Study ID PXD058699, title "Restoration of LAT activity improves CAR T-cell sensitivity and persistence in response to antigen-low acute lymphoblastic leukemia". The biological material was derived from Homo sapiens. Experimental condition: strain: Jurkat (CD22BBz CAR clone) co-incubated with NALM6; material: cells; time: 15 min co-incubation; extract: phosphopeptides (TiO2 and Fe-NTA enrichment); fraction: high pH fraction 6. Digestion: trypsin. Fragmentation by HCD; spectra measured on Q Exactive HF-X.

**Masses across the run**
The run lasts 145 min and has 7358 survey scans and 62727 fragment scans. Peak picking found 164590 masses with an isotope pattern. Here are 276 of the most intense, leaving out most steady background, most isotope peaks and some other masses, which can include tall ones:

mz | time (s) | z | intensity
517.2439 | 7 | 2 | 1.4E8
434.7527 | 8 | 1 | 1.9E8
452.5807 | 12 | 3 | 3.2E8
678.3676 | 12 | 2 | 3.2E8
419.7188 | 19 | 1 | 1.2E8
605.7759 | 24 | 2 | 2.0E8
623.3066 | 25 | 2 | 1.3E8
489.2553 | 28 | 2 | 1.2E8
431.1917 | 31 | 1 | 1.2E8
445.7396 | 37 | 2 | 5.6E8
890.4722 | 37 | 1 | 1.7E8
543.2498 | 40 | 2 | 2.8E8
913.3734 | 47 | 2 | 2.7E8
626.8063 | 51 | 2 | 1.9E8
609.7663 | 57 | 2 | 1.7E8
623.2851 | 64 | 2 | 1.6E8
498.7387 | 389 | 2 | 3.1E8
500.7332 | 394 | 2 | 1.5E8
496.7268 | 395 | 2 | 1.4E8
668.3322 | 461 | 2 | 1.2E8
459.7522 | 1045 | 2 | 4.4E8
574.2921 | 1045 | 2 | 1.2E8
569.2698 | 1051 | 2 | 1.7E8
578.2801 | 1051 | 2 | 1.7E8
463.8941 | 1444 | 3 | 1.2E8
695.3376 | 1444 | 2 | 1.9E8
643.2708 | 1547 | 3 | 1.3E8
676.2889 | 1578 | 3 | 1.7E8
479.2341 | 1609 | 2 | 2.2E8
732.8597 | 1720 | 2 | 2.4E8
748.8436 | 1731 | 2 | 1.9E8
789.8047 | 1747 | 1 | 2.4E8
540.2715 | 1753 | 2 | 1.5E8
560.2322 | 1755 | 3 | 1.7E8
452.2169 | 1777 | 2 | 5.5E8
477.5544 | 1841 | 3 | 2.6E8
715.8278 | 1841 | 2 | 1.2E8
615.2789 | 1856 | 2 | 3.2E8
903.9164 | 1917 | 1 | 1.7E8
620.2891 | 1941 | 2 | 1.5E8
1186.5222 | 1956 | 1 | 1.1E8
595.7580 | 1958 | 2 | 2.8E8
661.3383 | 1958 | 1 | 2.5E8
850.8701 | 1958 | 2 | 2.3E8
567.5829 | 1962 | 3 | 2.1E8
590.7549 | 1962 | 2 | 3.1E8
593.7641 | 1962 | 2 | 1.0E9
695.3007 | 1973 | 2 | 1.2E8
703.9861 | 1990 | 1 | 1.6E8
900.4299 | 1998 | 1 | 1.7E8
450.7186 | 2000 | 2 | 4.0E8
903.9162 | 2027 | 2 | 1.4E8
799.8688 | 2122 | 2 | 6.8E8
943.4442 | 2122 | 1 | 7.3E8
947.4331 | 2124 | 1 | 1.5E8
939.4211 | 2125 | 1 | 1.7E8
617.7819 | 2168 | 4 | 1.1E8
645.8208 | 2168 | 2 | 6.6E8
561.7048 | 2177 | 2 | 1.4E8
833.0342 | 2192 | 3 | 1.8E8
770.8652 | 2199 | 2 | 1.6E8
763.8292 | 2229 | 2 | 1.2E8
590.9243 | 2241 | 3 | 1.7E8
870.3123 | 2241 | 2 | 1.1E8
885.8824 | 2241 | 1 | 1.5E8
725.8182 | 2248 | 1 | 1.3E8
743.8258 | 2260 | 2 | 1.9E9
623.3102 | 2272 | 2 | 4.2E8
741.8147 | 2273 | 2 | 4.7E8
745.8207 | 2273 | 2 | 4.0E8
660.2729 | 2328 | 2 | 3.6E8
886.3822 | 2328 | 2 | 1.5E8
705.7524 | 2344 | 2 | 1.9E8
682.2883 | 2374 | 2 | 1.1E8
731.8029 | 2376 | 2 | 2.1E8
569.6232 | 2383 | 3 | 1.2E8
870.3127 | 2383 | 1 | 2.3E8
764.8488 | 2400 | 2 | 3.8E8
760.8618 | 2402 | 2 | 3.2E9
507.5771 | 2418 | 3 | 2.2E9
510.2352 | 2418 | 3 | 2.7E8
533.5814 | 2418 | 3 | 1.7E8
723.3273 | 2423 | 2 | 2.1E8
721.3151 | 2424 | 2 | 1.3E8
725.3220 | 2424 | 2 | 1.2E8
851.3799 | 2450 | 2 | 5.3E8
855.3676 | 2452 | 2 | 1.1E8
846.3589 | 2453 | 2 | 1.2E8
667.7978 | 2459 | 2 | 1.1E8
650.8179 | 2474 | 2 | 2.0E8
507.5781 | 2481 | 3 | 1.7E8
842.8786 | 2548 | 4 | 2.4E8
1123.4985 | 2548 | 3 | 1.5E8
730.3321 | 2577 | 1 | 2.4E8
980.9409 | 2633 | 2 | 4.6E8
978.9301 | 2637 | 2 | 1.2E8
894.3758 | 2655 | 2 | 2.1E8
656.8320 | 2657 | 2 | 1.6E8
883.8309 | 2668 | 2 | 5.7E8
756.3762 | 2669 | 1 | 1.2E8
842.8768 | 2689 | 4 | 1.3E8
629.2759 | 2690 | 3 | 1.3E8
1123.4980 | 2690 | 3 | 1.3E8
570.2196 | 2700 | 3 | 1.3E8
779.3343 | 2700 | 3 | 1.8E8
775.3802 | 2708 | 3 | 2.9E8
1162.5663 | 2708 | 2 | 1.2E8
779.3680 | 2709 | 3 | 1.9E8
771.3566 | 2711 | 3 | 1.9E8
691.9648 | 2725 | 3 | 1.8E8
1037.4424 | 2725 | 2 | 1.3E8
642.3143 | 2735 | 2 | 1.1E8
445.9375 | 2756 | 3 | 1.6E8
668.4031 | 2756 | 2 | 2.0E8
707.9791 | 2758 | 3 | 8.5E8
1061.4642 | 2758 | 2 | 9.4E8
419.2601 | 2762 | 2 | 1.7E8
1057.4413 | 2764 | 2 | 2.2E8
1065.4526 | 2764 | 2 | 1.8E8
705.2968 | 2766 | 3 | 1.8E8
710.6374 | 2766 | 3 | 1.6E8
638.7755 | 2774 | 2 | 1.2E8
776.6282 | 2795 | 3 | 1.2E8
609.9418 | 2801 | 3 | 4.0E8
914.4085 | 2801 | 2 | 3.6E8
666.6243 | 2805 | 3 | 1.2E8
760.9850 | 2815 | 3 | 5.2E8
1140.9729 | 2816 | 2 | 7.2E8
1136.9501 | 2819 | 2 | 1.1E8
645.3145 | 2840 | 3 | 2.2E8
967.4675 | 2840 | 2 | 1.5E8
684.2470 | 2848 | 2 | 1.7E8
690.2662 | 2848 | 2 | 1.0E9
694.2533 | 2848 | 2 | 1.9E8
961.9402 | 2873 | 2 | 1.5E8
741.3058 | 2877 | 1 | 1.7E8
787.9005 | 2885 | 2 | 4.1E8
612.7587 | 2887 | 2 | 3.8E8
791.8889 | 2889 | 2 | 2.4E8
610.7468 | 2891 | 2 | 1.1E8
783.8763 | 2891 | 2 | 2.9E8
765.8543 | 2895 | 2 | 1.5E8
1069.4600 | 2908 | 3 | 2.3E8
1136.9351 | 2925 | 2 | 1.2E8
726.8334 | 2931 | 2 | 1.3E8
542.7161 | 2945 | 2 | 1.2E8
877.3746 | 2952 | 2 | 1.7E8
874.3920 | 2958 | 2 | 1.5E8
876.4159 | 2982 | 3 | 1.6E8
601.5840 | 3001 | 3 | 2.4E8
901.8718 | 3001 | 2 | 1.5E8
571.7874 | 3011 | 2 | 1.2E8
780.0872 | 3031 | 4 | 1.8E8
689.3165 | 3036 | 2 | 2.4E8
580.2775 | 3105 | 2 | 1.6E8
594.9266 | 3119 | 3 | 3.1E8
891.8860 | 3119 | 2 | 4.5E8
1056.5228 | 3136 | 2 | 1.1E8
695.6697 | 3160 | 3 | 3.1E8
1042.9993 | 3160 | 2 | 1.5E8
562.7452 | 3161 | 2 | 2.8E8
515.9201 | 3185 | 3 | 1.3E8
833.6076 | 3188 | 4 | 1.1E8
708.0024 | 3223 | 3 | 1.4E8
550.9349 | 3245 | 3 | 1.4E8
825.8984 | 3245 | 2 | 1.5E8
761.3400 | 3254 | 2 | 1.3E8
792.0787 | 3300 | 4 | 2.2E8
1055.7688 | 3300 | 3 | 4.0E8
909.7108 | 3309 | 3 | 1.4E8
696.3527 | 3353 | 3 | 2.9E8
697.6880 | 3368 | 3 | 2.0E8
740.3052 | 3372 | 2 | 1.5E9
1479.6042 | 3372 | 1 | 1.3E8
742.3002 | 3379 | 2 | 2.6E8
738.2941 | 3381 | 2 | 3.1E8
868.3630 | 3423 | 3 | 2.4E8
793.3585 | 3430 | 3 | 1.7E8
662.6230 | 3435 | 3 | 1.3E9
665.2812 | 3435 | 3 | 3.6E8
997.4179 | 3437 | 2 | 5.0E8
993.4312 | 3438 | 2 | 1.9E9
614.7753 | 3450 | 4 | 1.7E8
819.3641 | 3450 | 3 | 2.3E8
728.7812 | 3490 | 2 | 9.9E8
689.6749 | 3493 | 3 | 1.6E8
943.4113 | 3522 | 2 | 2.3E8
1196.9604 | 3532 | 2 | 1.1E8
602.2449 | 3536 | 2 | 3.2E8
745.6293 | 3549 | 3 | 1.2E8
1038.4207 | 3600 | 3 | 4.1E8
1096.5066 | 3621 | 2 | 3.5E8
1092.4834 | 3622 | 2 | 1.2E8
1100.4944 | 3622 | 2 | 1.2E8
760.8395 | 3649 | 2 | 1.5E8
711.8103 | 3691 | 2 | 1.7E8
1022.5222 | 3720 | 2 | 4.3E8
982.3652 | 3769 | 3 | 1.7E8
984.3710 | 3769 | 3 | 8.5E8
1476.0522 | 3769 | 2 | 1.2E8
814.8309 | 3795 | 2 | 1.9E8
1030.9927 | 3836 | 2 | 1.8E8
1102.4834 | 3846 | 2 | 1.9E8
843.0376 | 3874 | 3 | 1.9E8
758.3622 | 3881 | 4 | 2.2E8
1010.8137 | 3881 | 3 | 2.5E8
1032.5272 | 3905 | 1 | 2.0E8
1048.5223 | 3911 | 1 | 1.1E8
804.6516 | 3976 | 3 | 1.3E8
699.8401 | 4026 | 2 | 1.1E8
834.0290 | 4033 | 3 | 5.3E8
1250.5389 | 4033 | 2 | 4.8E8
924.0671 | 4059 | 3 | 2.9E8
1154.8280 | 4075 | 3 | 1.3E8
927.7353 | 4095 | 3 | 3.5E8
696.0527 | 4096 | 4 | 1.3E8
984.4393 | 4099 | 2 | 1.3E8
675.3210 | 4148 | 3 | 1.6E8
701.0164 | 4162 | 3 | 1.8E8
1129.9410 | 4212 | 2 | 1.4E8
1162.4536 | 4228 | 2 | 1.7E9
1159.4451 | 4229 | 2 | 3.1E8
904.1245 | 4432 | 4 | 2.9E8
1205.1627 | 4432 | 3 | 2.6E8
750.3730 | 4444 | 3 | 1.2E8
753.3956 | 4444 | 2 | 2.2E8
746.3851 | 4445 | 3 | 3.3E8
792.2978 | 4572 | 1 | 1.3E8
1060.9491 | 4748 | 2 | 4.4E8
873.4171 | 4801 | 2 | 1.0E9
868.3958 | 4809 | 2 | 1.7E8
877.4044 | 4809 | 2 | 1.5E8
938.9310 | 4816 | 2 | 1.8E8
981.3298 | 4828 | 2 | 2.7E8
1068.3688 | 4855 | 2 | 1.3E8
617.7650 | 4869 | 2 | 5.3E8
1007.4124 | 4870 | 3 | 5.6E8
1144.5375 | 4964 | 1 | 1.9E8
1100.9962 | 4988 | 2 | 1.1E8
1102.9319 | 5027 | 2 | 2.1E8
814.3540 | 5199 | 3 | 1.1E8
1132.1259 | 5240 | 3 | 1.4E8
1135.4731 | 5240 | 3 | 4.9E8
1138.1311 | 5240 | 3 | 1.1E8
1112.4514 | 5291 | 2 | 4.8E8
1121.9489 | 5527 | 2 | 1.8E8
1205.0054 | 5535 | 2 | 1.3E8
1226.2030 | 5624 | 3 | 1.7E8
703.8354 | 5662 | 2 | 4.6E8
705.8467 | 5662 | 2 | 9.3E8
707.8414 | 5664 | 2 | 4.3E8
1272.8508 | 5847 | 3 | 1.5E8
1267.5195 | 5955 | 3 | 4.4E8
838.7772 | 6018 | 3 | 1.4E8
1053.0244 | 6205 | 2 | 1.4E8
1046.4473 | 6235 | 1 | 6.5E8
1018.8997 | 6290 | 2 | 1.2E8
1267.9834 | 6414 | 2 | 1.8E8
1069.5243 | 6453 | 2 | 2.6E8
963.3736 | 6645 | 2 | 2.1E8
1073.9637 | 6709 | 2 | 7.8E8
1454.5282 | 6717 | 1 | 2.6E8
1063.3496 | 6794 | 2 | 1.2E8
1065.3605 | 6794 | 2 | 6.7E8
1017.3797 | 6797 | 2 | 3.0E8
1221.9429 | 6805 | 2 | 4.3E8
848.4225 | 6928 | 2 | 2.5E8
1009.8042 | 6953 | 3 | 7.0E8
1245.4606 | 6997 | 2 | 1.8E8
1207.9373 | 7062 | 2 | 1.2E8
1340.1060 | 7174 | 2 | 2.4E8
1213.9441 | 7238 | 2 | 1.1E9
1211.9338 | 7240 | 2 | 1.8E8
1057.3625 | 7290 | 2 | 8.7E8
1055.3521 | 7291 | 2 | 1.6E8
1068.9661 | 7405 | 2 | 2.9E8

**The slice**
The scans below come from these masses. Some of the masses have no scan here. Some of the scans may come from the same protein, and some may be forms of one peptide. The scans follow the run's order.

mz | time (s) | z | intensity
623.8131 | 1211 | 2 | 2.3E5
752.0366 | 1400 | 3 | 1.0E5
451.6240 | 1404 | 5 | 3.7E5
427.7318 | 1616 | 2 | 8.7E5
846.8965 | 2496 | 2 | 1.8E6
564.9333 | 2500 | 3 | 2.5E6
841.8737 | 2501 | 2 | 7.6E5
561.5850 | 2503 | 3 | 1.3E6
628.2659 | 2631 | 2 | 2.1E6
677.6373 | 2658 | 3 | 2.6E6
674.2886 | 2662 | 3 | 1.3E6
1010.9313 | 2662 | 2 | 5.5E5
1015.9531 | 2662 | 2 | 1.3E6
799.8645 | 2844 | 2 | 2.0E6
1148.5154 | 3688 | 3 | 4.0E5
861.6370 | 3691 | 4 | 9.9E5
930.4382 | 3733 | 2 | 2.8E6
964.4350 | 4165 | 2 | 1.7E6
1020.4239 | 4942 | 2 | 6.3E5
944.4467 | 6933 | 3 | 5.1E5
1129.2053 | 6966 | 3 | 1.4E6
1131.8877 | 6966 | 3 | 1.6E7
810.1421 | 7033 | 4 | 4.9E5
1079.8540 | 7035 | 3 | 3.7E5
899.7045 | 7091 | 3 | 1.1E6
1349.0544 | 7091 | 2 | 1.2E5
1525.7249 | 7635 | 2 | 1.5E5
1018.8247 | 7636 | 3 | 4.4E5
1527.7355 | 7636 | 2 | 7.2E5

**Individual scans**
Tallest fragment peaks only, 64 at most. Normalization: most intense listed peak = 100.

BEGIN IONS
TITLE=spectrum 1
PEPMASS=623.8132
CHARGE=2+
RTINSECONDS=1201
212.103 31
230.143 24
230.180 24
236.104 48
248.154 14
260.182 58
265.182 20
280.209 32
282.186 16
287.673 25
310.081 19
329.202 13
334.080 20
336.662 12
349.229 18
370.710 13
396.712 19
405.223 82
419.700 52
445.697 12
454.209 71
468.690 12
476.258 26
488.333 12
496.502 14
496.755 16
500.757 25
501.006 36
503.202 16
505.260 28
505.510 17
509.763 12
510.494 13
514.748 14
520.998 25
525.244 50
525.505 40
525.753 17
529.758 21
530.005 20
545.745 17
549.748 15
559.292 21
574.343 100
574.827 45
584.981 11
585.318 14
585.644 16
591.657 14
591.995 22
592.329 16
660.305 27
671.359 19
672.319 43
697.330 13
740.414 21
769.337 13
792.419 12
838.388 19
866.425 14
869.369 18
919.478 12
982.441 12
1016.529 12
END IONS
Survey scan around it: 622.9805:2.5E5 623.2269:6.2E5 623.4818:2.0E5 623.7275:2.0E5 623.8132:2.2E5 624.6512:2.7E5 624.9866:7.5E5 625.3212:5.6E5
Peak assignments: 230.180 = b2, 248.154 = y2-17, 265.182 = y2, 336.662 = b6-98^2, 574.827 = precursor-98^2, 672.319 = b6-98, 869.369 = b7, 919.478 = y8-98, 982.441 = b8, 1016.529 = y9-98
Peptide call: K(+4.03)PS(+79.97)EDEVLNK(+4.03)
Est. probability: 0.65
Also possible: -

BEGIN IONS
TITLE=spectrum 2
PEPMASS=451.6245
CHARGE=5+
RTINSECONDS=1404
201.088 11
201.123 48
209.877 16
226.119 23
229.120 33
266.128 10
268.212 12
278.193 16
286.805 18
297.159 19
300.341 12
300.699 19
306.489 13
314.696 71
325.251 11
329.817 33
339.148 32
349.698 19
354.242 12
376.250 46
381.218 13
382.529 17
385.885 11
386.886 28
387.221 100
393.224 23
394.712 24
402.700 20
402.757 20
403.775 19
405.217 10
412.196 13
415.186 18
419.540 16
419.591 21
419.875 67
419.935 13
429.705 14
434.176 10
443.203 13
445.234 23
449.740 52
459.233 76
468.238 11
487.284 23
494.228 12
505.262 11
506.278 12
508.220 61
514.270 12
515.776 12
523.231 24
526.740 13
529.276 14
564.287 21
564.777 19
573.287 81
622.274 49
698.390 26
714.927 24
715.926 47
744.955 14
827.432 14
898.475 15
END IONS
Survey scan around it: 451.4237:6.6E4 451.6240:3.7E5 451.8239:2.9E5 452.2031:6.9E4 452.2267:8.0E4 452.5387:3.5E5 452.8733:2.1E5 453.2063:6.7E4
Peak assignments: 201.088 = int AE, 201.123 = int LD-28, 226.119 = int QP, 229.120 = int LD, 266.128 = int HQ, 314.696 = b5-98^2, 325.251 = b2, 339.148 = b7^3, 349.698 = y6^2, 376.250 = y3, 394.712 = b6-98^2, 405.217 = y7-18^2, 415.186 = b9^3, 449.740 = y8^2, 459.233 = b7-98^2, 487.284 = y4-17, 506.278 = y9^2, 508.220 = b7^2, 515.776 = b8-98^2, 573.287 = b9-98^2, 622.274 = b9^2, 698.390 = y6, 827.432 = y7, 898.475 = y8
Peptide call: R(+6.02)R(+6.02)PS(+79.97)HC(+57.02)ELDLAEGHQPQK(+4.03)
Est. probability: 0.99
Also possible: -

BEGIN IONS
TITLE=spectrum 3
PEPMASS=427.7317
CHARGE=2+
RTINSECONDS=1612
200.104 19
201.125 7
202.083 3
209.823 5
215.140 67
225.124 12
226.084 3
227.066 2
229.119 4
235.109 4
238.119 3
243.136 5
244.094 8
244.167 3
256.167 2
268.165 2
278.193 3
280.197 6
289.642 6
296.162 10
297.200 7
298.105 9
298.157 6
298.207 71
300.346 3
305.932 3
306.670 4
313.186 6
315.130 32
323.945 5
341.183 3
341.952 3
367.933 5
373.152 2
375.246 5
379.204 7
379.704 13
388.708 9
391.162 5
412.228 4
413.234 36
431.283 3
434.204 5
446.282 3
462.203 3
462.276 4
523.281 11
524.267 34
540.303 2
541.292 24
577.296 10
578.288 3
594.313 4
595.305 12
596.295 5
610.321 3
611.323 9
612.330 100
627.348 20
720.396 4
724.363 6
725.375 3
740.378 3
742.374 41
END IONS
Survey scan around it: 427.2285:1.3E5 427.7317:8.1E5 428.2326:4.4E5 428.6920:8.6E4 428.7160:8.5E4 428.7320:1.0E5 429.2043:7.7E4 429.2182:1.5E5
Peak assignments: 200.104 = int AQ, 215.140 = a2, 225.124 = b2-18, 243.136 = b2, 244.094 = int QD, 280.197 = y2-18, 296.162 = b3-18, 298.157 = y5-17^2, 298.207 = y2, 306.670 = y5^2, 313.186 = int IAQ, 315.130 = int AQD, 391.162 = int QDF, 413.234 = y3, 523.281 = y4-18, 524.267 = y4-17, 541.292 = y4, 595.305 = y5-17, 612.330 = y5
Peptide call: EIAQDFK(+4.03)
Est. probability: 0.98
Also possible: -

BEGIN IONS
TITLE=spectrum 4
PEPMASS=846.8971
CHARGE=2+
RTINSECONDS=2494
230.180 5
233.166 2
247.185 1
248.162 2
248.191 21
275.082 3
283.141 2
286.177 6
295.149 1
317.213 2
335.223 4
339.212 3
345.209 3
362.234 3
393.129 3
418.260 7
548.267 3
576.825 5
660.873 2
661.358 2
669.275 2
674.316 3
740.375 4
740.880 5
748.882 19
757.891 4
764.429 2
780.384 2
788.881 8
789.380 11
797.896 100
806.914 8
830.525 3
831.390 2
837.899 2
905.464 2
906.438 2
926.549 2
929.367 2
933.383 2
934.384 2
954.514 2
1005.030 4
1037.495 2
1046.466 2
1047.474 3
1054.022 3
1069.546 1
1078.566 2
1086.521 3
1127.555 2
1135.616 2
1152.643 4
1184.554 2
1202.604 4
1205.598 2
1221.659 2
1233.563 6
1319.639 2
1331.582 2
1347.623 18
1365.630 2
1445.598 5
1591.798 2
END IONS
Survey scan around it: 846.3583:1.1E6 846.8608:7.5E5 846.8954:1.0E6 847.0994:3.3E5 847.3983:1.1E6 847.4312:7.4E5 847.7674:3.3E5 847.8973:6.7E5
Peak assignments: 230.180 = y2-18, 248.191 = y2, 275.082 = b3, 345.209 = y3-17, 362.234 = y3, 576.825 = y10^2, 660.873 = y12-98^2, 674.316 = b13-98^2, 740.880 = y13-98^2, 764.429 = y7, 831.390 = b8-98, 837.899 = precursor-18^2, 926.549 = y8, 929.367 = b8, 1086.521 = b11-98, 1135.616 = y10-17, 1152.643 = y10, 1221.659 = y11-98, 1319.639 = y11, 1347.623 = b13-98, 1445.598 = b13
Peptide call: GGC(+57.02)VS(+79.97)PER(+6.02)GPTFNPK(+4.03)
Est. probability: 0.99
Also possible: -

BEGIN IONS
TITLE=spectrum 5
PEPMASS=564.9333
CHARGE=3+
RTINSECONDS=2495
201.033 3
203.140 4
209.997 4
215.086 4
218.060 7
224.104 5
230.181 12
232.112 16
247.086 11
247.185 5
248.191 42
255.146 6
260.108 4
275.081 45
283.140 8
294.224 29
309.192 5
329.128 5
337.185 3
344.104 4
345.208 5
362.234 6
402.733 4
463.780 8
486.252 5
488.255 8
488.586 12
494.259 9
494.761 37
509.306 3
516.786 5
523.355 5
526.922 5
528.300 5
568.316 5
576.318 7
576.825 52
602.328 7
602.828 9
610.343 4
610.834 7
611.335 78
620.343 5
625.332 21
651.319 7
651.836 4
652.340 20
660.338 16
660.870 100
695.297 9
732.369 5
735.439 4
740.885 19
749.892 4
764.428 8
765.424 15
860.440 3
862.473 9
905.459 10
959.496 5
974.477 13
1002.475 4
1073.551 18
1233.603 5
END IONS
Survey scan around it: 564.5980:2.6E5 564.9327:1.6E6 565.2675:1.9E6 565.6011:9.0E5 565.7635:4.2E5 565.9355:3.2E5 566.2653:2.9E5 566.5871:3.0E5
The same neutral mass as scan 4, at another charge and at about the same time. The peaks in common include that scan's b3, y2, y3, y7 and y10^2.
Peak assignments: 218.060 = int GC(+57.02), 230.181 = y2-18, 232.112 = int C(+57.02)V-28, 247.086 = a3, 248.191 = y2, 260.108 = int C(+57.02)V, 275.081 = b3, 345.208 = y3-17, 362.234 = y3, 463.780 = y8^2, 509.306 = y4, 526.922 = y13^3, 528.300 = y9^2, 568.316 = y10-17^2, 576.825 = y10^2, 610.343 = y5, 611.335 = y11-98^2, 651.319 = y11-18^2, 660.870 = y12-98^2, 740.885 = y13-98^2, 764.428 = y7
Peptide call: GGC(+57.02)VS(+79.97)PER(+6.02)GPTFNPK(+4.03)
Est. probability: 0.99
Also possible: -

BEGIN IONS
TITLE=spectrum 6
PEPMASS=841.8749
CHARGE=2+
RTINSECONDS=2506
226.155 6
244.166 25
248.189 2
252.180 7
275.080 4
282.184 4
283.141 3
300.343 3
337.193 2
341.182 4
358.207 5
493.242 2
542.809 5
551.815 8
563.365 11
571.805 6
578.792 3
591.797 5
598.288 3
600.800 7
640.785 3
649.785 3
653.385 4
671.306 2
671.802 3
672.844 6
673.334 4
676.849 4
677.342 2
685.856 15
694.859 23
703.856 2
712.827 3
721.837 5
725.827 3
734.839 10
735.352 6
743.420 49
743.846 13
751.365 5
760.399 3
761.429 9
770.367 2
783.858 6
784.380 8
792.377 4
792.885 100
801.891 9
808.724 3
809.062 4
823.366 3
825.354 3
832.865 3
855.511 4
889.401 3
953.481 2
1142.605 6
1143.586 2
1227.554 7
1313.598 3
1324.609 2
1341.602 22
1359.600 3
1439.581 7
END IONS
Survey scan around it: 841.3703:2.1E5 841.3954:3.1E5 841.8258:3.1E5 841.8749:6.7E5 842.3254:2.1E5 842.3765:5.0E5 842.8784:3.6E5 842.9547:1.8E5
Compared with scan 4, the neutral mass is about 10.04 Da lighter. Shared peaks include that scan's b3. Shifted by that mass, divided by the ion's charge: scan 4's y10 to 1142.605, y10^2 to 571.805.
Peak assignments: 226.155 = y2-18, 244.166 = y2, 275.080 = b3, 341.182 = y3-17, 358.207 = y3, 571.805 = y10^2, 671.306 = b13-98^2, 671.802 = b13-98^2+i, 760.399 = y7, 792.885 = precursor-98^2, 825.354 = b8-98, 832.865 = precursor-18^2, 1142.605 = y10, 1227.554 = b12-98, 1341.602 = b13-98, 1439.581 = b13
Peptide call: GGC(+57.02)VS(+79.97)PERGPTFNPK
Est. probability: 0.90
Also possible: -

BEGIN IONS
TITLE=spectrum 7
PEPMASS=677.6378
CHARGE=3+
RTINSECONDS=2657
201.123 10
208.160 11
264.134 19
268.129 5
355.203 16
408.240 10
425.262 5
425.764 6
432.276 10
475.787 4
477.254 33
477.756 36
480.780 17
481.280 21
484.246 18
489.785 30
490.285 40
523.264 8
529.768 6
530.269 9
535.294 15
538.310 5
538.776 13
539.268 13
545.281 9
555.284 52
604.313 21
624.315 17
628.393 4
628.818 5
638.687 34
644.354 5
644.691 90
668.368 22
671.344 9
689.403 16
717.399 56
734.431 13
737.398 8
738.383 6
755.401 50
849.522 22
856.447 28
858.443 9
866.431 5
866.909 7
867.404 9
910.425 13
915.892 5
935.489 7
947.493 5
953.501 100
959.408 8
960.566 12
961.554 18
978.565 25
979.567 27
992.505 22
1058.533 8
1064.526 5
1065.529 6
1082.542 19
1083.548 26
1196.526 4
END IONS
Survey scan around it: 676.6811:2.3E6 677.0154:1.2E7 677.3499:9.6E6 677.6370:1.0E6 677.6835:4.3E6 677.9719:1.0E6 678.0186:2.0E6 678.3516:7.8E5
Peak assignments: 201.123 = b2, 208.160 = y2, 408.240 = y4, 523.264 = y5, 624.315 = y6, 737.398 = y7, 866.909 = y15-98^2, 867.404 = y15-98^2+i, 910.425 = y16-98^2, 915.892 = y15^2, 959.408 = y16^2, 1196.526 = b10-98
Peptide call: ISYQR(+6.02)DS(+79.97)DENLTDAEGK(+4.03)
Est. probability: 0.90
Also possible: -

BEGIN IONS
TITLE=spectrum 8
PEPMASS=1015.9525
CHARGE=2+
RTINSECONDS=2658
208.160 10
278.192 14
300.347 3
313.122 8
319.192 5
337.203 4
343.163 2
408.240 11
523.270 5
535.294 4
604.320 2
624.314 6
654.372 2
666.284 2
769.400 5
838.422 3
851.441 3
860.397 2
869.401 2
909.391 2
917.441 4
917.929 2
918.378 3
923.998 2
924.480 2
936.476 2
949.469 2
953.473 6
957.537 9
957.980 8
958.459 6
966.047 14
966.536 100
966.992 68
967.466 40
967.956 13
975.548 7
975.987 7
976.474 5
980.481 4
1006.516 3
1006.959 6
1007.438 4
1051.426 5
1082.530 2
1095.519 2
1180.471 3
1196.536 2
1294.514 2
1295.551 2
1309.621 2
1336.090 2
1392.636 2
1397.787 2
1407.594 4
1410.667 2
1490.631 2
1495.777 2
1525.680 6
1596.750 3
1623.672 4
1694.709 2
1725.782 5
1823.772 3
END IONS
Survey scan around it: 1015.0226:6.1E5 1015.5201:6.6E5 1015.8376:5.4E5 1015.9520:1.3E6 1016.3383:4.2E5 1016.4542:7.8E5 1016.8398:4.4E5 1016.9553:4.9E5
Same neutral mass as scan 7, in a different charge state and at about the same time. The peaks in common include scan 7's y2, y4, y5 and y6.
Peak assignments: 208.160 = y2, 319.192 = y3-18, 337.203 = y3, 408.240 = y4, 523.270 = y5, 624.314 = y6, 654.372 = b5, 769.400 = b6, 838.422 = b7-98, 851.441 = y8, 918.378 = b7-18, 980.481 = y9, 1006.959 = precursor-18^2, 1007.438 = precursor-17^2, 1051.426 = b8, 1095.519 = y10, 1180.471 = b9, 1196.536 = b10-98, 1294.514 = b10, 1309.621 = b11-98, 1407.594 = b11, 1410.667 = b12-98, 1490.631 = b12-18, 1525.680 = b13-98, 1596.750 = b14-98, 1623.672 = b13, 1694.709 = b14, 1725.782 = b15-98, 1823.772 = b15
Peptide call: ISYQR(+6.02)DS(+79.97)DENLTDAEGK(+4.03)
Est. probability: 0.99
Also possible: -

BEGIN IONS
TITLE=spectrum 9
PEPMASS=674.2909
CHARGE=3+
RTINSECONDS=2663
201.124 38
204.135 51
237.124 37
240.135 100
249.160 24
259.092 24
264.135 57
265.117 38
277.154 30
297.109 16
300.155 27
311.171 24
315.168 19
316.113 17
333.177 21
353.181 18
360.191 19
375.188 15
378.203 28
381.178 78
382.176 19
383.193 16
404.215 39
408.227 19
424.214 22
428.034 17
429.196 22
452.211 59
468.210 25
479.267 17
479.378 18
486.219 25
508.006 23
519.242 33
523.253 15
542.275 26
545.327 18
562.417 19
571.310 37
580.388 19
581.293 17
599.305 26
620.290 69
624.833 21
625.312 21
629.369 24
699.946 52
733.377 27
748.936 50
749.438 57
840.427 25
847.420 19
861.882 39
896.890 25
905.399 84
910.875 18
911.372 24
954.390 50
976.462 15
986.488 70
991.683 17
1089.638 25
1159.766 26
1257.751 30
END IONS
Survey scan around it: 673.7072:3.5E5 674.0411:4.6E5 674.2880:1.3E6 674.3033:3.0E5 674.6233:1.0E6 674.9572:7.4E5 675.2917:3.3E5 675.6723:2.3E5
Against scan 7, this peptide measures about 10.04 Da lighter. Shared peaks include that scan's b2. Moved by the same mass, divided by the ion's charge: scan 7's y15^2 to 910.875, y16^2 to 954.390.
Peak assignments: 201.124 = b2, 204.135 = y2, 315.168 = y3-18, 316.113 = int DAE, 333.177 = y3, 404.215 = y4, 424.214 = y8^2, 519.242 = y5, 620.290 = y6, 733.377 = y7, 847.420 = y8, 861.882 = y15-98^2, 905.399 = y16-98^2, 910.875 = y15^2, 911.372 = y15^2+i, 954.390 = y16^2, 976.462 = y9
Peptide call: ISYQRDS(+79.97)DENLTDAEGK
Est. probability: 0.99
Also possible: -

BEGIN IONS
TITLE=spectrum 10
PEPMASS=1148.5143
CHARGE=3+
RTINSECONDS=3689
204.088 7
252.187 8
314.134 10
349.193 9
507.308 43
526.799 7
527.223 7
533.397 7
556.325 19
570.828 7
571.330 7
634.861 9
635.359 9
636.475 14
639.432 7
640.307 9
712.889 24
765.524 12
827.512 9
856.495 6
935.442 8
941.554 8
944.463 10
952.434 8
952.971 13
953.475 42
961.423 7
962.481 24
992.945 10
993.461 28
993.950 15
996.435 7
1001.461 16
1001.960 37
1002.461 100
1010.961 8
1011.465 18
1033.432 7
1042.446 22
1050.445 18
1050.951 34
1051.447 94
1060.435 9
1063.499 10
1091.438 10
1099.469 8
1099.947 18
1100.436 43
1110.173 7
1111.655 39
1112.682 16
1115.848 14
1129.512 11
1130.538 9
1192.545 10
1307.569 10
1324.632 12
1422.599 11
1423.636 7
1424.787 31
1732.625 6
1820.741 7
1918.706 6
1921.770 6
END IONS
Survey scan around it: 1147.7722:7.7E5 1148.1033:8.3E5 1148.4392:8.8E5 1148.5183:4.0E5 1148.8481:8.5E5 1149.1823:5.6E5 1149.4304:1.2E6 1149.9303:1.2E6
Peak assignments: 314.134 = int PTD, 349.193 = b3, 533.397 = y5, 556.325 = y11^2, 712.889 = y14^2, 935.442 = b8, 1060.435 = b19-98^2, 1063.499 = b9, 1100.436 = b19-18^2, 1111.655 = y11, 1115.848 = precursor-98^3, 1129.512 = y30^3, 1192.545 = b10, 1307.569 = b11, 1424.787 = y14, 1732.625 = b14, 1820.741 = b16-98, 1918.706 = b16, 1921.770 = b17-98
Peptide call: GER(+6.02)PTMQEQEDS(+79.97)EEGETPTDPSAAHDGIVIK(+4.03)
Est. probability: 0.85
Also possible: GER(+6.02)PTMQEQEDSEEGET(+79.97)PTDPSAAHDGIVIK(+4.03) 0.05

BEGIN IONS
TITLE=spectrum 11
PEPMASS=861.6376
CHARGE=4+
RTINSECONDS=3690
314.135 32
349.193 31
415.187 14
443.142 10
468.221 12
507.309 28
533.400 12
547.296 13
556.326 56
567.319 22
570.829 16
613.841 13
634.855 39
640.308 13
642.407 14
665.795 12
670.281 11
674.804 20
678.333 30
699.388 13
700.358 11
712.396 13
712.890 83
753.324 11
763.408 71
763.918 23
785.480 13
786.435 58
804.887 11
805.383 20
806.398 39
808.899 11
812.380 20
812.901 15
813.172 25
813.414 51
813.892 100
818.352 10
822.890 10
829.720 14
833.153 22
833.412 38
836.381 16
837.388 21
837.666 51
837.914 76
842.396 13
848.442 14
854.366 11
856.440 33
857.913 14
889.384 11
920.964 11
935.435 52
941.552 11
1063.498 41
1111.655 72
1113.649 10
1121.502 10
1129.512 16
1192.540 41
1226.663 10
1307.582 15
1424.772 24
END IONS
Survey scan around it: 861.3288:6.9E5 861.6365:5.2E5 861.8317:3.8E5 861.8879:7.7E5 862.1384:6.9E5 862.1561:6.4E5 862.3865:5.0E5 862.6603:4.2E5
Same neutral mass as scan 10, in a different charge state and at about the same time. Shared peaks include scan 10's b10, b11, y5, y11, y11^2, y14, y14^2 and y30^3.
Peak assignments: 314.135 = int PTD, 349.193 = b3, 415.187 = int TPTD, 468.221 = b8^2, 533.400 = y5, 547.296 = b5, 556.326 = y11^2, 613.841 = y12^2, 678.333 = b6, 712.890 = y14^2, 753.324 = b13-98^2, 763.408 = y15^2, 785.480 = y7, 806.398 = b7, 856.440 = y17^2, 920.964 = y18^2, 935.435 = b8, 1063.498 = b9, 1111.655 = y11, 1129.512 = y30^3, 1192.540 = b10, 1226.663 = y12, 1307.582 = b11, 1424.772 = y14
Peptide call: GER(+6.02)PTMQEQEDS(+79.97)EEGETPTDPSAAHDGIVIK(+4.03)
Est. probability: 0.98
Also possible: -

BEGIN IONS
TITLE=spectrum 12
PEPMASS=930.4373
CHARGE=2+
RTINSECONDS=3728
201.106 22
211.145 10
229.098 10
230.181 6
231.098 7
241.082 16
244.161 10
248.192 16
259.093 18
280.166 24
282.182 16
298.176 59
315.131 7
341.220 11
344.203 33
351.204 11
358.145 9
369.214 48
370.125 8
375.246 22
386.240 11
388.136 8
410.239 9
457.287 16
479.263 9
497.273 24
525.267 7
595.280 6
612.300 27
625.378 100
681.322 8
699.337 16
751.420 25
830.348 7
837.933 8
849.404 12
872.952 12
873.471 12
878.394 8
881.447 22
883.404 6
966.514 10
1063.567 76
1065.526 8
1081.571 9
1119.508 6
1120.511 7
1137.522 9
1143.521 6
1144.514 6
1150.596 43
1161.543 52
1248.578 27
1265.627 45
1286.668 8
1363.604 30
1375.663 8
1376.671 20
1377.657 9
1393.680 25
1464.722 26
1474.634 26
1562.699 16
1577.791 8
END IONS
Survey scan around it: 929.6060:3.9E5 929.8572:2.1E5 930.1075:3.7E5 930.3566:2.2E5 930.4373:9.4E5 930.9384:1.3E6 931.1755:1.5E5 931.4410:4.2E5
Peak assignments: 211.145 = int PL, 280.166 = b3-18, 282.182 = int PLA, 298.176 = b3, 315.131 = int AQD, 341.220 = a4, 344.203 = y2, 351.204 = b4-18, 369.214 = b4, 410.239 = int PLAQ, 457.287 = y3, 479.263 = b5-18, 497.273 = b5, 525.267 = int PLAQD, 612.300 = b6, 625.378 = y5, 681.322 = b7-18, 699.337 = b7, 751.420 = y7-98, 837.933 = y16-98^2, 849.404 = y7, 881.447 = precursor-98^2, 966.514 = y9-98, 1063.567 = y10-98, 1137.522 = b12-98, 1143.521 = y10-18, 1144.514 = y10-17, 1150.596 = y11-98, 1161.543 = y10, 1248.578 = y11, 1265.627 = y12-98, 1363.604 = y12, 1393.680 = y13-98, 1464.722 = y14-98, 1474.634 = y13-17, 1562.699 = y14, 1577.791 = y15-98
Peptide call: SPLAQDSPSQGS(+79.97)PALYR(+6.02)
Est. probability: 0.99
Also possible: -

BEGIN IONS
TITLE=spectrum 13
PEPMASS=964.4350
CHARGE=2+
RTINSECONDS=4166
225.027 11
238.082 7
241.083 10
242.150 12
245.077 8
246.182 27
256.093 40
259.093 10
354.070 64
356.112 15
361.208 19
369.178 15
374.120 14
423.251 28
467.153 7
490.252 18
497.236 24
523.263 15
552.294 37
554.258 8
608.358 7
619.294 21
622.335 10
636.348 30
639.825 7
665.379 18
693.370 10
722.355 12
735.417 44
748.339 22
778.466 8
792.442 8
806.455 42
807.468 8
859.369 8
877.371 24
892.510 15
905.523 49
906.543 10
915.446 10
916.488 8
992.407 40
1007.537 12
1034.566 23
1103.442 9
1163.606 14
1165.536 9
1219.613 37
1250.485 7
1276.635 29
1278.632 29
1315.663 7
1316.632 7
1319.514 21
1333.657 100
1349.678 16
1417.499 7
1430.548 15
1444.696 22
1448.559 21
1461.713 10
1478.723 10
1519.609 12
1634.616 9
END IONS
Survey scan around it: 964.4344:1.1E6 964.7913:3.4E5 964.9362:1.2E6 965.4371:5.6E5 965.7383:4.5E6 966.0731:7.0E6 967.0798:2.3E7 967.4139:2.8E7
Peak assignments: 225.027 = b2, 242.150 = int LQ, 256.093 = b3-98, 354.070 = b3, 369.178 = b4-98, 423.251 = y5, 467.153 = b4, 497.236 = b5-98, 552.294 = y6, 554.258 = b6-98, 665.379 = y7, 722.355 = y15-18^2, 778.466 = y8, 892.510 = y9, 915.446 = precursor-98^2, 1007.537 = y10, 1219.613 = y12, 1276.635 = y13, 1316.632 = y14-17, 1333.657 = y14, 1444.696 = y15-17, 1461.713 = y15
Peptide call: S(+79.97)GELQGGPDDNLIEGGGTK(+4.03)
Est. probability: 0.99
Also possible: -

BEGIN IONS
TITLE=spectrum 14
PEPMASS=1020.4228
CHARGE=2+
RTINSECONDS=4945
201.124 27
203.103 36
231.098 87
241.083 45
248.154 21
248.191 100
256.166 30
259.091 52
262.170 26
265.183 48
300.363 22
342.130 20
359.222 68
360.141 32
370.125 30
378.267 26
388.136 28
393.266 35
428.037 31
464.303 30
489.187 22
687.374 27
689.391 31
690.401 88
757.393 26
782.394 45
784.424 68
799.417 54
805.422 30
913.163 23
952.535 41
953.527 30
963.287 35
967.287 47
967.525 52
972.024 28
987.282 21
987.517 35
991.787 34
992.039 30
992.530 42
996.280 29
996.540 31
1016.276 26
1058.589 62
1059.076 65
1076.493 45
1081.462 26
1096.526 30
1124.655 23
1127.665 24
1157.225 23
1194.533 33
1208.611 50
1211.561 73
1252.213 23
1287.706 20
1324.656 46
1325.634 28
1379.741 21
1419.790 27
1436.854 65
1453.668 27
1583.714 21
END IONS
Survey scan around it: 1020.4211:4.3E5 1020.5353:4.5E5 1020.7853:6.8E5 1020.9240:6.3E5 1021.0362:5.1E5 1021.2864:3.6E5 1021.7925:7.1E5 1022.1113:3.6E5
Peak assignments: 203.103 = a2, 231.098 = b2, 248.191 = y2, 342.130 = b3-18, 359.222 = y3-18, 360.141 = b3, 370.125 = int EEE-18, 388.136 = int EEE, 489.187 = b4, 687.374 = y5, 784.424 = y6, 1096.526 = y9-98, 1211.561 = y10-98, 1324.656 = y11-98, 1453.668 = y12-98
Peptide call: TEEEELDES(+79.97)NPFYEPK(+4.03)
Est. probability: 0.99
Also possible: -

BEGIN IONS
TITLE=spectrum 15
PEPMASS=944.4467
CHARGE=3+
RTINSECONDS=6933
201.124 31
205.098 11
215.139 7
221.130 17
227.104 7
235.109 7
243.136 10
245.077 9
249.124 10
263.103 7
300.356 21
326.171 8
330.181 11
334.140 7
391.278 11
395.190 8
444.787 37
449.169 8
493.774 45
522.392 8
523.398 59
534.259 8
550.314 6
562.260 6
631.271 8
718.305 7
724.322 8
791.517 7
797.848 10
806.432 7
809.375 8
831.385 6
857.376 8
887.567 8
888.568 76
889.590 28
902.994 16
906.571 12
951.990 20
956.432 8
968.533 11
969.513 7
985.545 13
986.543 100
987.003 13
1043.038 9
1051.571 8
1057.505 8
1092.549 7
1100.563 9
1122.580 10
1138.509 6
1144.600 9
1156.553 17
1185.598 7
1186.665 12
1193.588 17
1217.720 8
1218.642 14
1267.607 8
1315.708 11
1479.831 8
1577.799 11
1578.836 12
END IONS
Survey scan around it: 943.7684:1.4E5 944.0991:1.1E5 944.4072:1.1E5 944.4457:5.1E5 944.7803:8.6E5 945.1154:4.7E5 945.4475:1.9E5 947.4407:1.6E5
Peak assignments: 201.124 = b2, 205.098 = int FG, 221.130 = int TF-28, 227.104 = int PE, 235.109 = int FD-28, 245.077 = int ED, 249.124 = int TF, 263.103 = int FD, 326.171 = int PEV, 330.181 = b3-18, 334.140 = int FGE, 444.787 = y8-98^2, 449.169 = int FGED, 493.774 = y8^2, 523.398 = y4, 534.259 = b5, 550.314 = y9^2, 631.271 = b6-18, 791.517 = y7-98, 831.385 = b8-98, 888.568 = y8-98, 902.994 = y16-98^2, 951.990 = y16^2, 968.533 = y8-18, 969.513 = y8-17, 986.543 = y8, 1043.038 = y18-98^2, 1057.505 = b10-98, 1100.563 = y19-98^2, 1156.553 = b11-98, 1186.665 = y10, 1193.588 = y21-98^2, 1217.720 = y11-98, 1315.708 = y11, 1479.831 = y13-98, 1577.799 = y13
Peptide call: VTFGEDLS(+79.97)PEVFDESLPANT(+79.97)PLR(+6.02)K(+4.03)
Est. probability: 0.99
Also possible: -

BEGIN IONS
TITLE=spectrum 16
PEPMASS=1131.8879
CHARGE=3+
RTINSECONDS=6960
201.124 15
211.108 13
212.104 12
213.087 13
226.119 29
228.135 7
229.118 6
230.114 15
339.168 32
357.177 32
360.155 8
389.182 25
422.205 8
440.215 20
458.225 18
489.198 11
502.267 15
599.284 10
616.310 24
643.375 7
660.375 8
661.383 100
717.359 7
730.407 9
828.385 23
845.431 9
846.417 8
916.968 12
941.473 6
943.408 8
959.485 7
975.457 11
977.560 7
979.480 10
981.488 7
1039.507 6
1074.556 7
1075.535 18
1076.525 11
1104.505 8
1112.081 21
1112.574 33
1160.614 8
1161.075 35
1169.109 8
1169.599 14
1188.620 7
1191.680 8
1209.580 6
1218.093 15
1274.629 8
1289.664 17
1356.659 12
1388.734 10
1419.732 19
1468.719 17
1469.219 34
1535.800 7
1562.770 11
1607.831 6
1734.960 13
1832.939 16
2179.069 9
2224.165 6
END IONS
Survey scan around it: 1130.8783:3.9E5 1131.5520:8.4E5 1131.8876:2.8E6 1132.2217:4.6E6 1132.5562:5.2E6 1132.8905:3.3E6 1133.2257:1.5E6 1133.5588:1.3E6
Peak assignments: 201.124 = a2, 211.108 = b2-18, 212.104 = int NP, 226.119 = int PQ, 228.135 = int VQ, 229.118 = b2, 230.114 = int QT, 339.168 = b3-18, 357.177 = b3, 360.155 = int PFD, 389.182 = int PQY, 440.215 = b4-18, 458.225 = b4, 489.198 = int PFDE, 502.267 = int PQYL, 616.310 = int PQYLN, 643.375 = y6-18, 661.383 = y6, 730.407 = y7-98, 828.385 = y7, 845.431 = y8-98, 916.968 = y16^2, 941.473 = b8-18, 943.408 = y8, 959.485 = b8, 977.560 = y9-98, 981.488 = y17^2, 1075.535 = y9, 1112.081 = y20-98^2, 1112.574 = y20-98^2+i, 1161.075 = y20^2, 1169.109 = y21-98^2, 1188.620 = y10, 1191.680 = y11-98, 1209.580 = y21-17^2, 1218.093 = y21^2, 1274.629 = y22^2, 1289.664 = y11, 1388.734 = y12, 1419.732 = y25-98^2, 1468.719 = y25^2, 1469.219 = y25^2+i, 1535.800 = y13, 1734.960 = y16-98, 1832.939 = y16
Peptide call: EVQTPQYLNPFDEPEAFVTIK(+4.03)DS(+79.97)PPQSTK(+4.03)
Est. probability: 0.95
Also possible: -

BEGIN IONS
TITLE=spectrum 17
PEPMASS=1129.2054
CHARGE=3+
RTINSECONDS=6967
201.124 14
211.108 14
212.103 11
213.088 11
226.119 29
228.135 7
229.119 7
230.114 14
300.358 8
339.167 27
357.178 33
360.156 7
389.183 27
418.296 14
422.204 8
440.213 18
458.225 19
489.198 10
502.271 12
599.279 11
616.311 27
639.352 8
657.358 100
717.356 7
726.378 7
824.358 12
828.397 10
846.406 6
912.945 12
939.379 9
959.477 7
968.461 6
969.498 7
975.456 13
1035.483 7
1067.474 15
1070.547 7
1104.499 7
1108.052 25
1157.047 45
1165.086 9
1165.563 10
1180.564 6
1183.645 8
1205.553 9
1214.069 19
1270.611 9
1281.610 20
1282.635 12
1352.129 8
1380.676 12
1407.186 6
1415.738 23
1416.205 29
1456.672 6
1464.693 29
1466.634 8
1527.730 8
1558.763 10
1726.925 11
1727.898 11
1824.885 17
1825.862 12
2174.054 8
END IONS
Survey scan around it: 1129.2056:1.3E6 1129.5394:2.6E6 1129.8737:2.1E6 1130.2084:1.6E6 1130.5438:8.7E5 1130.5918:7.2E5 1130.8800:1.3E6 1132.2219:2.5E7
Against scan 16, this peptide measures about 8.05 Da lighter. Recurring here: scan 16's b2, b3, b4 and b8. Moved by the same mass: that scan's y9 to 1067.474, y10 to 1180.564, y11 to 1281.610, y12 to 1380.676, y13 to 1527.730.
Peak assignments: 201.124 = a2, 211.108 = b2-18, 212.103 = int NP, 226.119 = int PQ, 228.135 = int VQ, 229.119 = b2, 230.114 = int QT, 339.167 = b3-18, 357.178 = b3, 360.156 = int PFD, 389.183 = int PQY, 440.213 = b4-18, 458.225 = b4, 489.198 = int PFDE, 502.271 = int PQYL, 616.311 = int PQYLN, 639.352 = y6-18, 657.358 = y6, 726.378 = y7-98, 824.358 = y7, 828.397 = b7-18, 846.406 = b7, 912.945 = y16^2, 939.379 = y8, 959.477 = b8, 968.461 = y17-18^2, 969.498 = y9-98, 1067.474 = y9, 1108.052 = y20-98^2, 1157.047 = y20^2, 1165.086 = y21-98^2, 1180.564 = y10, 1183.645 = y11-98, 1205.553 = y21-17^2, 1214.069 = y21^2, 1270.611 = y22^2, 1281.610 = y11, 1352.129 = y23^2, 1380.676 = y12, 1464.693 = y25^2, 1527.730 = y13, 1726.925 = y16-98, 1824.885 = y16
Peptide call: EVQTPQYLNPFDEPEAFVTIKDS(+79.97)PPQSTK
Est. probability: 0.95
Also possible: -

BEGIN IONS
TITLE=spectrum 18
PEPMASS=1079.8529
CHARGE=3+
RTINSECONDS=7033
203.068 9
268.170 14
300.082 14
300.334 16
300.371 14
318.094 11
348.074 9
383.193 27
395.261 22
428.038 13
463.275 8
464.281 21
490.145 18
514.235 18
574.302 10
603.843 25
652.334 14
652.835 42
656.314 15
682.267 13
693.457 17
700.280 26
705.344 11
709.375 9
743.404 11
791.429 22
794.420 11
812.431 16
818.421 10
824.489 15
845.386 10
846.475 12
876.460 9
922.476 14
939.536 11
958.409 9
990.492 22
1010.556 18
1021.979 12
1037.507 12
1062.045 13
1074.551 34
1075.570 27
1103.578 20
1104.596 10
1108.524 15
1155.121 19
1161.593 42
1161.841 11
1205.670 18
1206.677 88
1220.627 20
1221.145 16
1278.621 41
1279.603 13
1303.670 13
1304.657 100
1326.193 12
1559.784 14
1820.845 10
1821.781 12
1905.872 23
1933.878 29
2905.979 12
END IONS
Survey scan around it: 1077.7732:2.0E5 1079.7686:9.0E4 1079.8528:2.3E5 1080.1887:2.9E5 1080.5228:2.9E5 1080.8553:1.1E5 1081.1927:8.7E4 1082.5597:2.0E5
Peak assignments: 203.068 = b2, 300.082 = b3-18, 318.094 = b3, 383.193 = int DGPI, 395.261 = y3, 464.281 = y4-98, 490.145 = b5, 514.235 = int PVADM, 603.843 = y11-98^2, 652.835 = y11^2, 682.267 = b7-18, 693.457 = y6-98, 700.280 = b7, 709.375 = y12^2, 791.429 = y6, 824.489 = y7-98, 845.386 = b15^2, 922.476 = y7, 939.536 = y8-98, 1010.556 = y9-98, 1037.507 = y8, 1108.524 = y9, 1155.121 = y20-98^2, 1206.677 = y11-98, 1220.627 = y21-98^2, 1304.657 = y11, 1326.193 = y22^2, 1933.878 = b17
Peptide call: DSDDGPIMWVR(+6.02)PGEQMIPVADMPK(+4.03)S(+79.97)PFK(+4.03)
Est. probability: 0.99
Also possible: -

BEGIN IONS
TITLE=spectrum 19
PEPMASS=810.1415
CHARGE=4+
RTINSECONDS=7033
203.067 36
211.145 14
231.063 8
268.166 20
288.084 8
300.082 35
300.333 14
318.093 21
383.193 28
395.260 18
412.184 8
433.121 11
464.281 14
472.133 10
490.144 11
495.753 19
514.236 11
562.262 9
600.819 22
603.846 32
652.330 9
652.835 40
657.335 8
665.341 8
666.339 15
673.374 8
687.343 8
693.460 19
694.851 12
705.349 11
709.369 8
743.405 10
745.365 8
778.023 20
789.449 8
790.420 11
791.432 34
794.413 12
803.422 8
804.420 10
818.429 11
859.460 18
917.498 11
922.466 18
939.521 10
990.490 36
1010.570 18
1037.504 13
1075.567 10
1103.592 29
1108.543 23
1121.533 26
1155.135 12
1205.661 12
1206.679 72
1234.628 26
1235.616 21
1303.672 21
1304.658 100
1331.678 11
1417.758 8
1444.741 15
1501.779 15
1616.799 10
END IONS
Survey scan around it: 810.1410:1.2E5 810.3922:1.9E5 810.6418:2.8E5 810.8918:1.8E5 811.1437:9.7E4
The same neutral mass as scan 18, at another charge and at about the same time. The peaks in common include scan 18's y3, y6, y7, y8, y9, y11, y11^2 and y12^2.
Peak assignments: 203.067 = b2, 211.145 = int PI, 231.063 = int DD, 268.166 = int GPI, 288.084 = int DDG, 300.082 = b3-18, 318.093 = b3, 383.193 = int DGPI, 395.260 = y3, 412.184 = int PGEQ, 433.121 = b4, 464.281 = y4-98, 472.133 = b5-18, 490.144 = b5, 514.236 = int PVADM, 562.262 = y4, 603.846 = y11-98^2, 652.835 = y11^2, 693.460 = y6-98, 709.369 = y12^2, 791.432 = y6, 922.466 = y7, 939.521 = y8-98, 1010.570 = y9-98, 1037.504 = y8, 1108.543 = y9, 1155.135 = y20-98^2, 1206.679 = y11-98, 1304.658 = y11, 1417.758 = y12
Peptide call: DSDDGPIMWVR(+6.02)PGEQMIPVADMPK(+4.03)S(+79.97)PFK(+4.03)
Est. probability: 0.90
Also possible: -

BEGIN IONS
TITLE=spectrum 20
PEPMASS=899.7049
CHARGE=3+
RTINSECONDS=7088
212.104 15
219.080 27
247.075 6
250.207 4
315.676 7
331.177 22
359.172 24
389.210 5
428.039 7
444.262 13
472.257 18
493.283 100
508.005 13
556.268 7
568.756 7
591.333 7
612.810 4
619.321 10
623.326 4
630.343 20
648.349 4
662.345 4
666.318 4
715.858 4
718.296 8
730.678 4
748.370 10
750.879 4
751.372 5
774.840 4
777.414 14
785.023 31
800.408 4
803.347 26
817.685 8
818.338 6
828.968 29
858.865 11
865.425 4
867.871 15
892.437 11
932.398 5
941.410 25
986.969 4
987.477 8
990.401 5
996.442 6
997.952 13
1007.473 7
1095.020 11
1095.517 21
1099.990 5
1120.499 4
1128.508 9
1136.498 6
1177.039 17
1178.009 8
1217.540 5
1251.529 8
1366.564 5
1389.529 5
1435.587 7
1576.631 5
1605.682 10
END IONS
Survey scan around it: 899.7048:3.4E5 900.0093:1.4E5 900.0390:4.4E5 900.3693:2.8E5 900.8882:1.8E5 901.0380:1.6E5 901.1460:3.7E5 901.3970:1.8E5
Peak assignments: 212.104 = int PN, 219.080 = a2, 247.075 = b2, 315.676 = y5^2, 359.172 = int PGGF, 389.210 = y6^2, 472.257 = int PGGFL, 493.283 = y4, 568.756 = y9^2, 619.321 = int PGGFLF, 630.343 = y5, 718.296 = y12-98^2, 774.840 = y13-98^2, 777.414 = y6, 803.347 = y14-98^2, 817.685 = y21^3, 867.871 = y15-98^2, 892.437 = y7, 941.410 = y16-98^2, 990.401 = y16^2, 997.952 = y17-98^2, 1007.473 = y8, 1099.990 = y19-98^2, 1128.508 = y20-98^2, 1136.498 = y9, 1177.039 = y21-98^2, 1251.529 = y10, 1366.564 = y11, 1435.587 = y12-98, 1605.682 = y14-98
Peptide call: DMPGGFLFEGLS(+79.97)DDEDDFHPNTR(+6.02)
Est. probability: 0.99
Also possible: -

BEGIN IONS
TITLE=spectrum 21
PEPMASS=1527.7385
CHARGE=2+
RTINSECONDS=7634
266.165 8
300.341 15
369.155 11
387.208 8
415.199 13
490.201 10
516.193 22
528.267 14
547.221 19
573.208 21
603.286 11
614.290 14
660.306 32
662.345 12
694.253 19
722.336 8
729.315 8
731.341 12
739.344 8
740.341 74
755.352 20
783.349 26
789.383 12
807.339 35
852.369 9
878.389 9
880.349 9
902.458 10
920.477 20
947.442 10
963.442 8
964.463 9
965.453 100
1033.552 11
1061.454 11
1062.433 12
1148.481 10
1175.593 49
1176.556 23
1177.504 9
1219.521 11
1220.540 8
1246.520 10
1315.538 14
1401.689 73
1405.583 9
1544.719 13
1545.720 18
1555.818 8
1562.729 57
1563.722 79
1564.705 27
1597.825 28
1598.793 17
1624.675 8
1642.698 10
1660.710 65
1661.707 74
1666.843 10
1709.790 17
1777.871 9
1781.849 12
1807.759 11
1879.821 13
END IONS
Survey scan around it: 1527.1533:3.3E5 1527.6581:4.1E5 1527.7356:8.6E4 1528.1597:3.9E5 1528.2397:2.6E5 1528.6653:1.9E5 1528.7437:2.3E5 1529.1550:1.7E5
Peak assignments: 266.165 = y2, 528.267 = y4, 722.336 = y6-18, 740.341 = y6, 789.383 = b8-18, 902.458 = b9-18, 920.477 = b9, 947.442 = y8-18, 965.453 = y8, 1033.552 = b10, 1175.593 = y10, 1401.689 = y12, 1555.818 = b15-98, 1597.825 = y14, 1666.843 = y15-98
Peptide call: DFSGLSSLLLEQS(+79.97)PVPEPLPQPDFDDK(+4.03)
Est. probability: 0.90
Also possible: -

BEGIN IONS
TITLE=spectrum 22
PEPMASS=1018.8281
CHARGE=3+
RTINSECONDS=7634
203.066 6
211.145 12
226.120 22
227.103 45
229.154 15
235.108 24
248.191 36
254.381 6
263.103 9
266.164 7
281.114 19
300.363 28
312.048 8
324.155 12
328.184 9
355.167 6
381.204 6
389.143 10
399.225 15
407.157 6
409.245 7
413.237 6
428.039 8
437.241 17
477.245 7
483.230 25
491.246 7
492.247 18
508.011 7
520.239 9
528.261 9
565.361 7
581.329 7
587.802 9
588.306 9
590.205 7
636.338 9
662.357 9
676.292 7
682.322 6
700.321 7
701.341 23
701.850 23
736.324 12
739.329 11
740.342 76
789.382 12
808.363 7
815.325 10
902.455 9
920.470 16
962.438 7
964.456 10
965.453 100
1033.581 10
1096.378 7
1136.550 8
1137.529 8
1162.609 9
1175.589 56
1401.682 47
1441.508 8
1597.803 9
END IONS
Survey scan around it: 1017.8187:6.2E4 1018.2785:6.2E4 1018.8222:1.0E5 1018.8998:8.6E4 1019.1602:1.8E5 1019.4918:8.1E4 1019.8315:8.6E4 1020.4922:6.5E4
The same neutral mass as scan 21, at another charge and at about the same time. The peaks in common include scan 21's b9, y2, y4, y6, y8, y10, y12 and y14.
Peak assignments: 211.145 = int PL, 226.120 = int PQ, 227.103 = int PE, 235.108 = a2, 263.103 = b2, 266.164 = y2, 324.155 = int PEP, 389.143 = b4-18, 407.157 = b4, 437.241 = int PEPL, 483.230 = y8^2, 492.247 = a5, 520.239 = b5, 528.261 = y4, 588.306 = y10^2, 676.292 = b7-18, 701.341 = y12^2, 740.342 = y6, 789.382 = b8-18, 902.455 = b9-18, 920.470 = b9, 965.453 = y8, 1162.609 = b11, 1175.589 = y10, 1401.682 = y12, 1597.803 = y14
Peptide call: DFSGLSSLLLEQS(+79.97)PVPEPLPQPDFDDK(+4.03)
Est. probability: 0.90
Also possible: -

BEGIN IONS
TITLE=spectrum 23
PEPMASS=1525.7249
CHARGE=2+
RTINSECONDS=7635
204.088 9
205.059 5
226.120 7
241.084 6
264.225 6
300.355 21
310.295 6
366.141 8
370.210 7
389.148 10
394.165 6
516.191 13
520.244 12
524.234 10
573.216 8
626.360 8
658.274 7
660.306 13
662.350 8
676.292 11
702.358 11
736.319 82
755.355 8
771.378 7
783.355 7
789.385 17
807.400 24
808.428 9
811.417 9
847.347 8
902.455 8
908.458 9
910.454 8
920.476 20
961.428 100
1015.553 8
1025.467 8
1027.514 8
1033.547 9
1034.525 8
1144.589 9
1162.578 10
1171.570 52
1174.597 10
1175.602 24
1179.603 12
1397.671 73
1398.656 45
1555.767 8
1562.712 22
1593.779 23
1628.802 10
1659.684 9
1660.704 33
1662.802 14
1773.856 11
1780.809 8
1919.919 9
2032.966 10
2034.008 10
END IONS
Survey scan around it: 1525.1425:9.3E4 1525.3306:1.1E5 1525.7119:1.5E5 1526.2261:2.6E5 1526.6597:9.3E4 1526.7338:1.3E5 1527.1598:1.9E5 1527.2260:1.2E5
Against scan 21, this peptide measures about 4.03 Da lighter. Shared peaks include scan 21's b9 and b10. Shifted by that mass: that scan's y4 to 524.234, y6 to 736.319, y8 to 961.428, y10 to 1171.570, y12 to 1397.671.
Peak assignments: 226.120 = int PQ, 389.148 = b4-18, 520.244 = b5, 524.234 = y4, 662.350 = int PEPLPQ, 676.292 = b7-18, 736.319 = y6, 789.385 = b8-18, 807.400 = b8, 847.347 = y7-17, 902.455 = b9-18, 920.476 = b9, 961.428 = y8, 1015.553 = b10-18, 1033.547 = b10, 1144.589 = b11-18, 1162.578 = b11, 1171.570 = y10, 1397.671 = y12, 1593.779 = y14, 1662.802 = y15-98, 1919.919 = y17-98, 2032.966 = y18-98
Peptide call: DFSGLSSLLLEQS(+79.97)PVPEPLPQPDFDDK
Est. probability: 0.90
Also possible: -

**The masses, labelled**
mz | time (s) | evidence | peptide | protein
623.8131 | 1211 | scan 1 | K(+4.03)PS(+79.97)EDEVLNK(+4.03) (uncertain) | EHBP1, if the peptide is right
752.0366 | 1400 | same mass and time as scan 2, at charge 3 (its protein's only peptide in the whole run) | R(+6.02)R(+6.02)PS(+79.97)HC(+57.02)ELDLAEGHQPQK(+4.03) | LYL1 (rests on one peptide)
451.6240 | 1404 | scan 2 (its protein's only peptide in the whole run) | R(+6.02)R(+6.02)PS(+79.97)HC(+57.02)ELDLAEGHQPQK(+4.03) | LYL1 (rests on one peptide)
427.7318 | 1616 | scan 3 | EIAQDFK(+4.03) | H3C1 (or a close relative)
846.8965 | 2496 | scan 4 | GGC(+57.02)VS(+79.97)PER(+6.02)GPTFNPK(+4.03) | ZNF777
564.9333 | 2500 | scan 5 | GGC(+57.02)VS(+79.97)PER(+6.02)GPTFNPK(+4.03) | ZNF777
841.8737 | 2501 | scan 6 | GGC(+57.02)VS(+79.97)PERGPTFNPK | ZNF777
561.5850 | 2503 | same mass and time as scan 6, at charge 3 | GGC(+57.02)VS(+79.97)PERGPTFNPK | ZNF777
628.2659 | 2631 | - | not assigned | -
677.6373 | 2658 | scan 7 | ISYQR(+6.02)DS(+79.97)DENLTDAEGK(+4.03) | CDCA2
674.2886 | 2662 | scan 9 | ISYQRDS(+79.97)DENLTDAEGK | CDCA2
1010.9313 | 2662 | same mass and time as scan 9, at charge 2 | ISYQRDS(+79.97)DENLTDAEGK | CDCA2
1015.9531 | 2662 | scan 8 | ISYQR(+6.02)DS(+79.97)DENLTDAEGK(+4.03) | CDCA2
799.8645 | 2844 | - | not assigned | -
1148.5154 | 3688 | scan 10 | GER(+6.02)PTMQEQEDS(+79.97)EEGETPTDPSAAHDGIVIK(+4.03) (site uncertain) | ZNF777
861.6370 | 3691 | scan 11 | GER(+6.02)PTMQEQEDS(+79.97)EEGETPTDPSAAHDGIVIK(+4.03) | ZNF777
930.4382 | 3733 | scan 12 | SPLAQDSPSQGS(+79.97)PALYR(+6.02) | CDCA2
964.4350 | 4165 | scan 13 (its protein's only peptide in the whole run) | S(+79.97)GELQGGPDDNLIEGGGTK(+4.03) | EXOC4 (rests on one peptide)
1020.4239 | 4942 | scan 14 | TEEEELDES(+79.97)NPFYEPK(+4.03) | EHBP1
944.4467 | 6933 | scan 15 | VTFGEDLS(+79.97)PEVFDESLPANT(+79.97)PLR(+6.02)K(+4.03) | CDCA2
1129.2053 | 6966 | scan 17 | EVQTPQYLNPFDEPEAFVTIKDS(+79.97)PPQSTK | EHBP1
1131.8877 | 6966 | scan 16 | EVQTPQYLNPFDEPEAFVTIK(+4.03)DS(+79.97)PPQSTK(+4.03) | EHBP1
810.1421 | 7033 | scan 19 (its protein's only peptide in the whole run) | DSDDGPIMWVR(+6.02)PGEQMIPVADMPK(+4.03)S(+79.97)PFK(+4.03) | RSBN1L (rests on one peptide)
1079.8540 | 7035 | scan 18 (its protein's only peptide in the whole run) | DSDDGPIMWVR(+6.02)PGEQMIPVADMPK(+4.03)S(+79.97)PFK(+4.03) | RSBN1L (rests on one peptide)
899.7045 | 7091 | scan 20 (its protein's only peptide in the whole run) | DMPGGFLFEGLS(+79.97)DDEDDFHPNTR(+6.02) | UBL7 (rests on one peptide)
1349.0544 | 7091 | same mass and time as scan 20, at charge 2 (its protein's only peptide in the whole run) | DMPGGFLFEGLS(+79.97)DDEDDFHPNTR(+6.02) | UBL7 (rests on one peptide)
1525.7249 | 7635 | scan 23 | DFSGLSSLLLEQS(+79.97)PVPEPLPQPDFDDK | CDCA2
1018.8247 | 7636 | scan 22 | DFSGLSSLLLEQS(+79.97)PVPEPLPQPDFDDK(+4.03) | CDCA2
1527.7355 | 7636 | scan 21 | DFSGLSSLLLEQS(+79.97)PVPEPLPQPDFDDK(+4.03) | CDCA2

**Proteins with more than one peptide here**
- Scans 4, 5, 6, 10 and 11: 2 peptides of Zinc finger protein 777 (ZNF777, Q9ULD5). These scans cover residues 340-370 and 600-614 of its 831 residues.
- Scans 7, 8, 9, 12, 15, 21, 22 and 23: 4 peptides of Cell division cycle-associated protein 2 (CDCA2, Q69YH5). These scans cover residues 120-136, 204-220, 393-416 and 425-451 of its 1023 residues.
- Scans 14, 16 and 17: 2 peptides of EH domain-binding protein 1 (EHBP1, Q8NDI1). These scans cover residues 313-341 and 361-376 of its 1231 residues. Scan 1 may belong here too.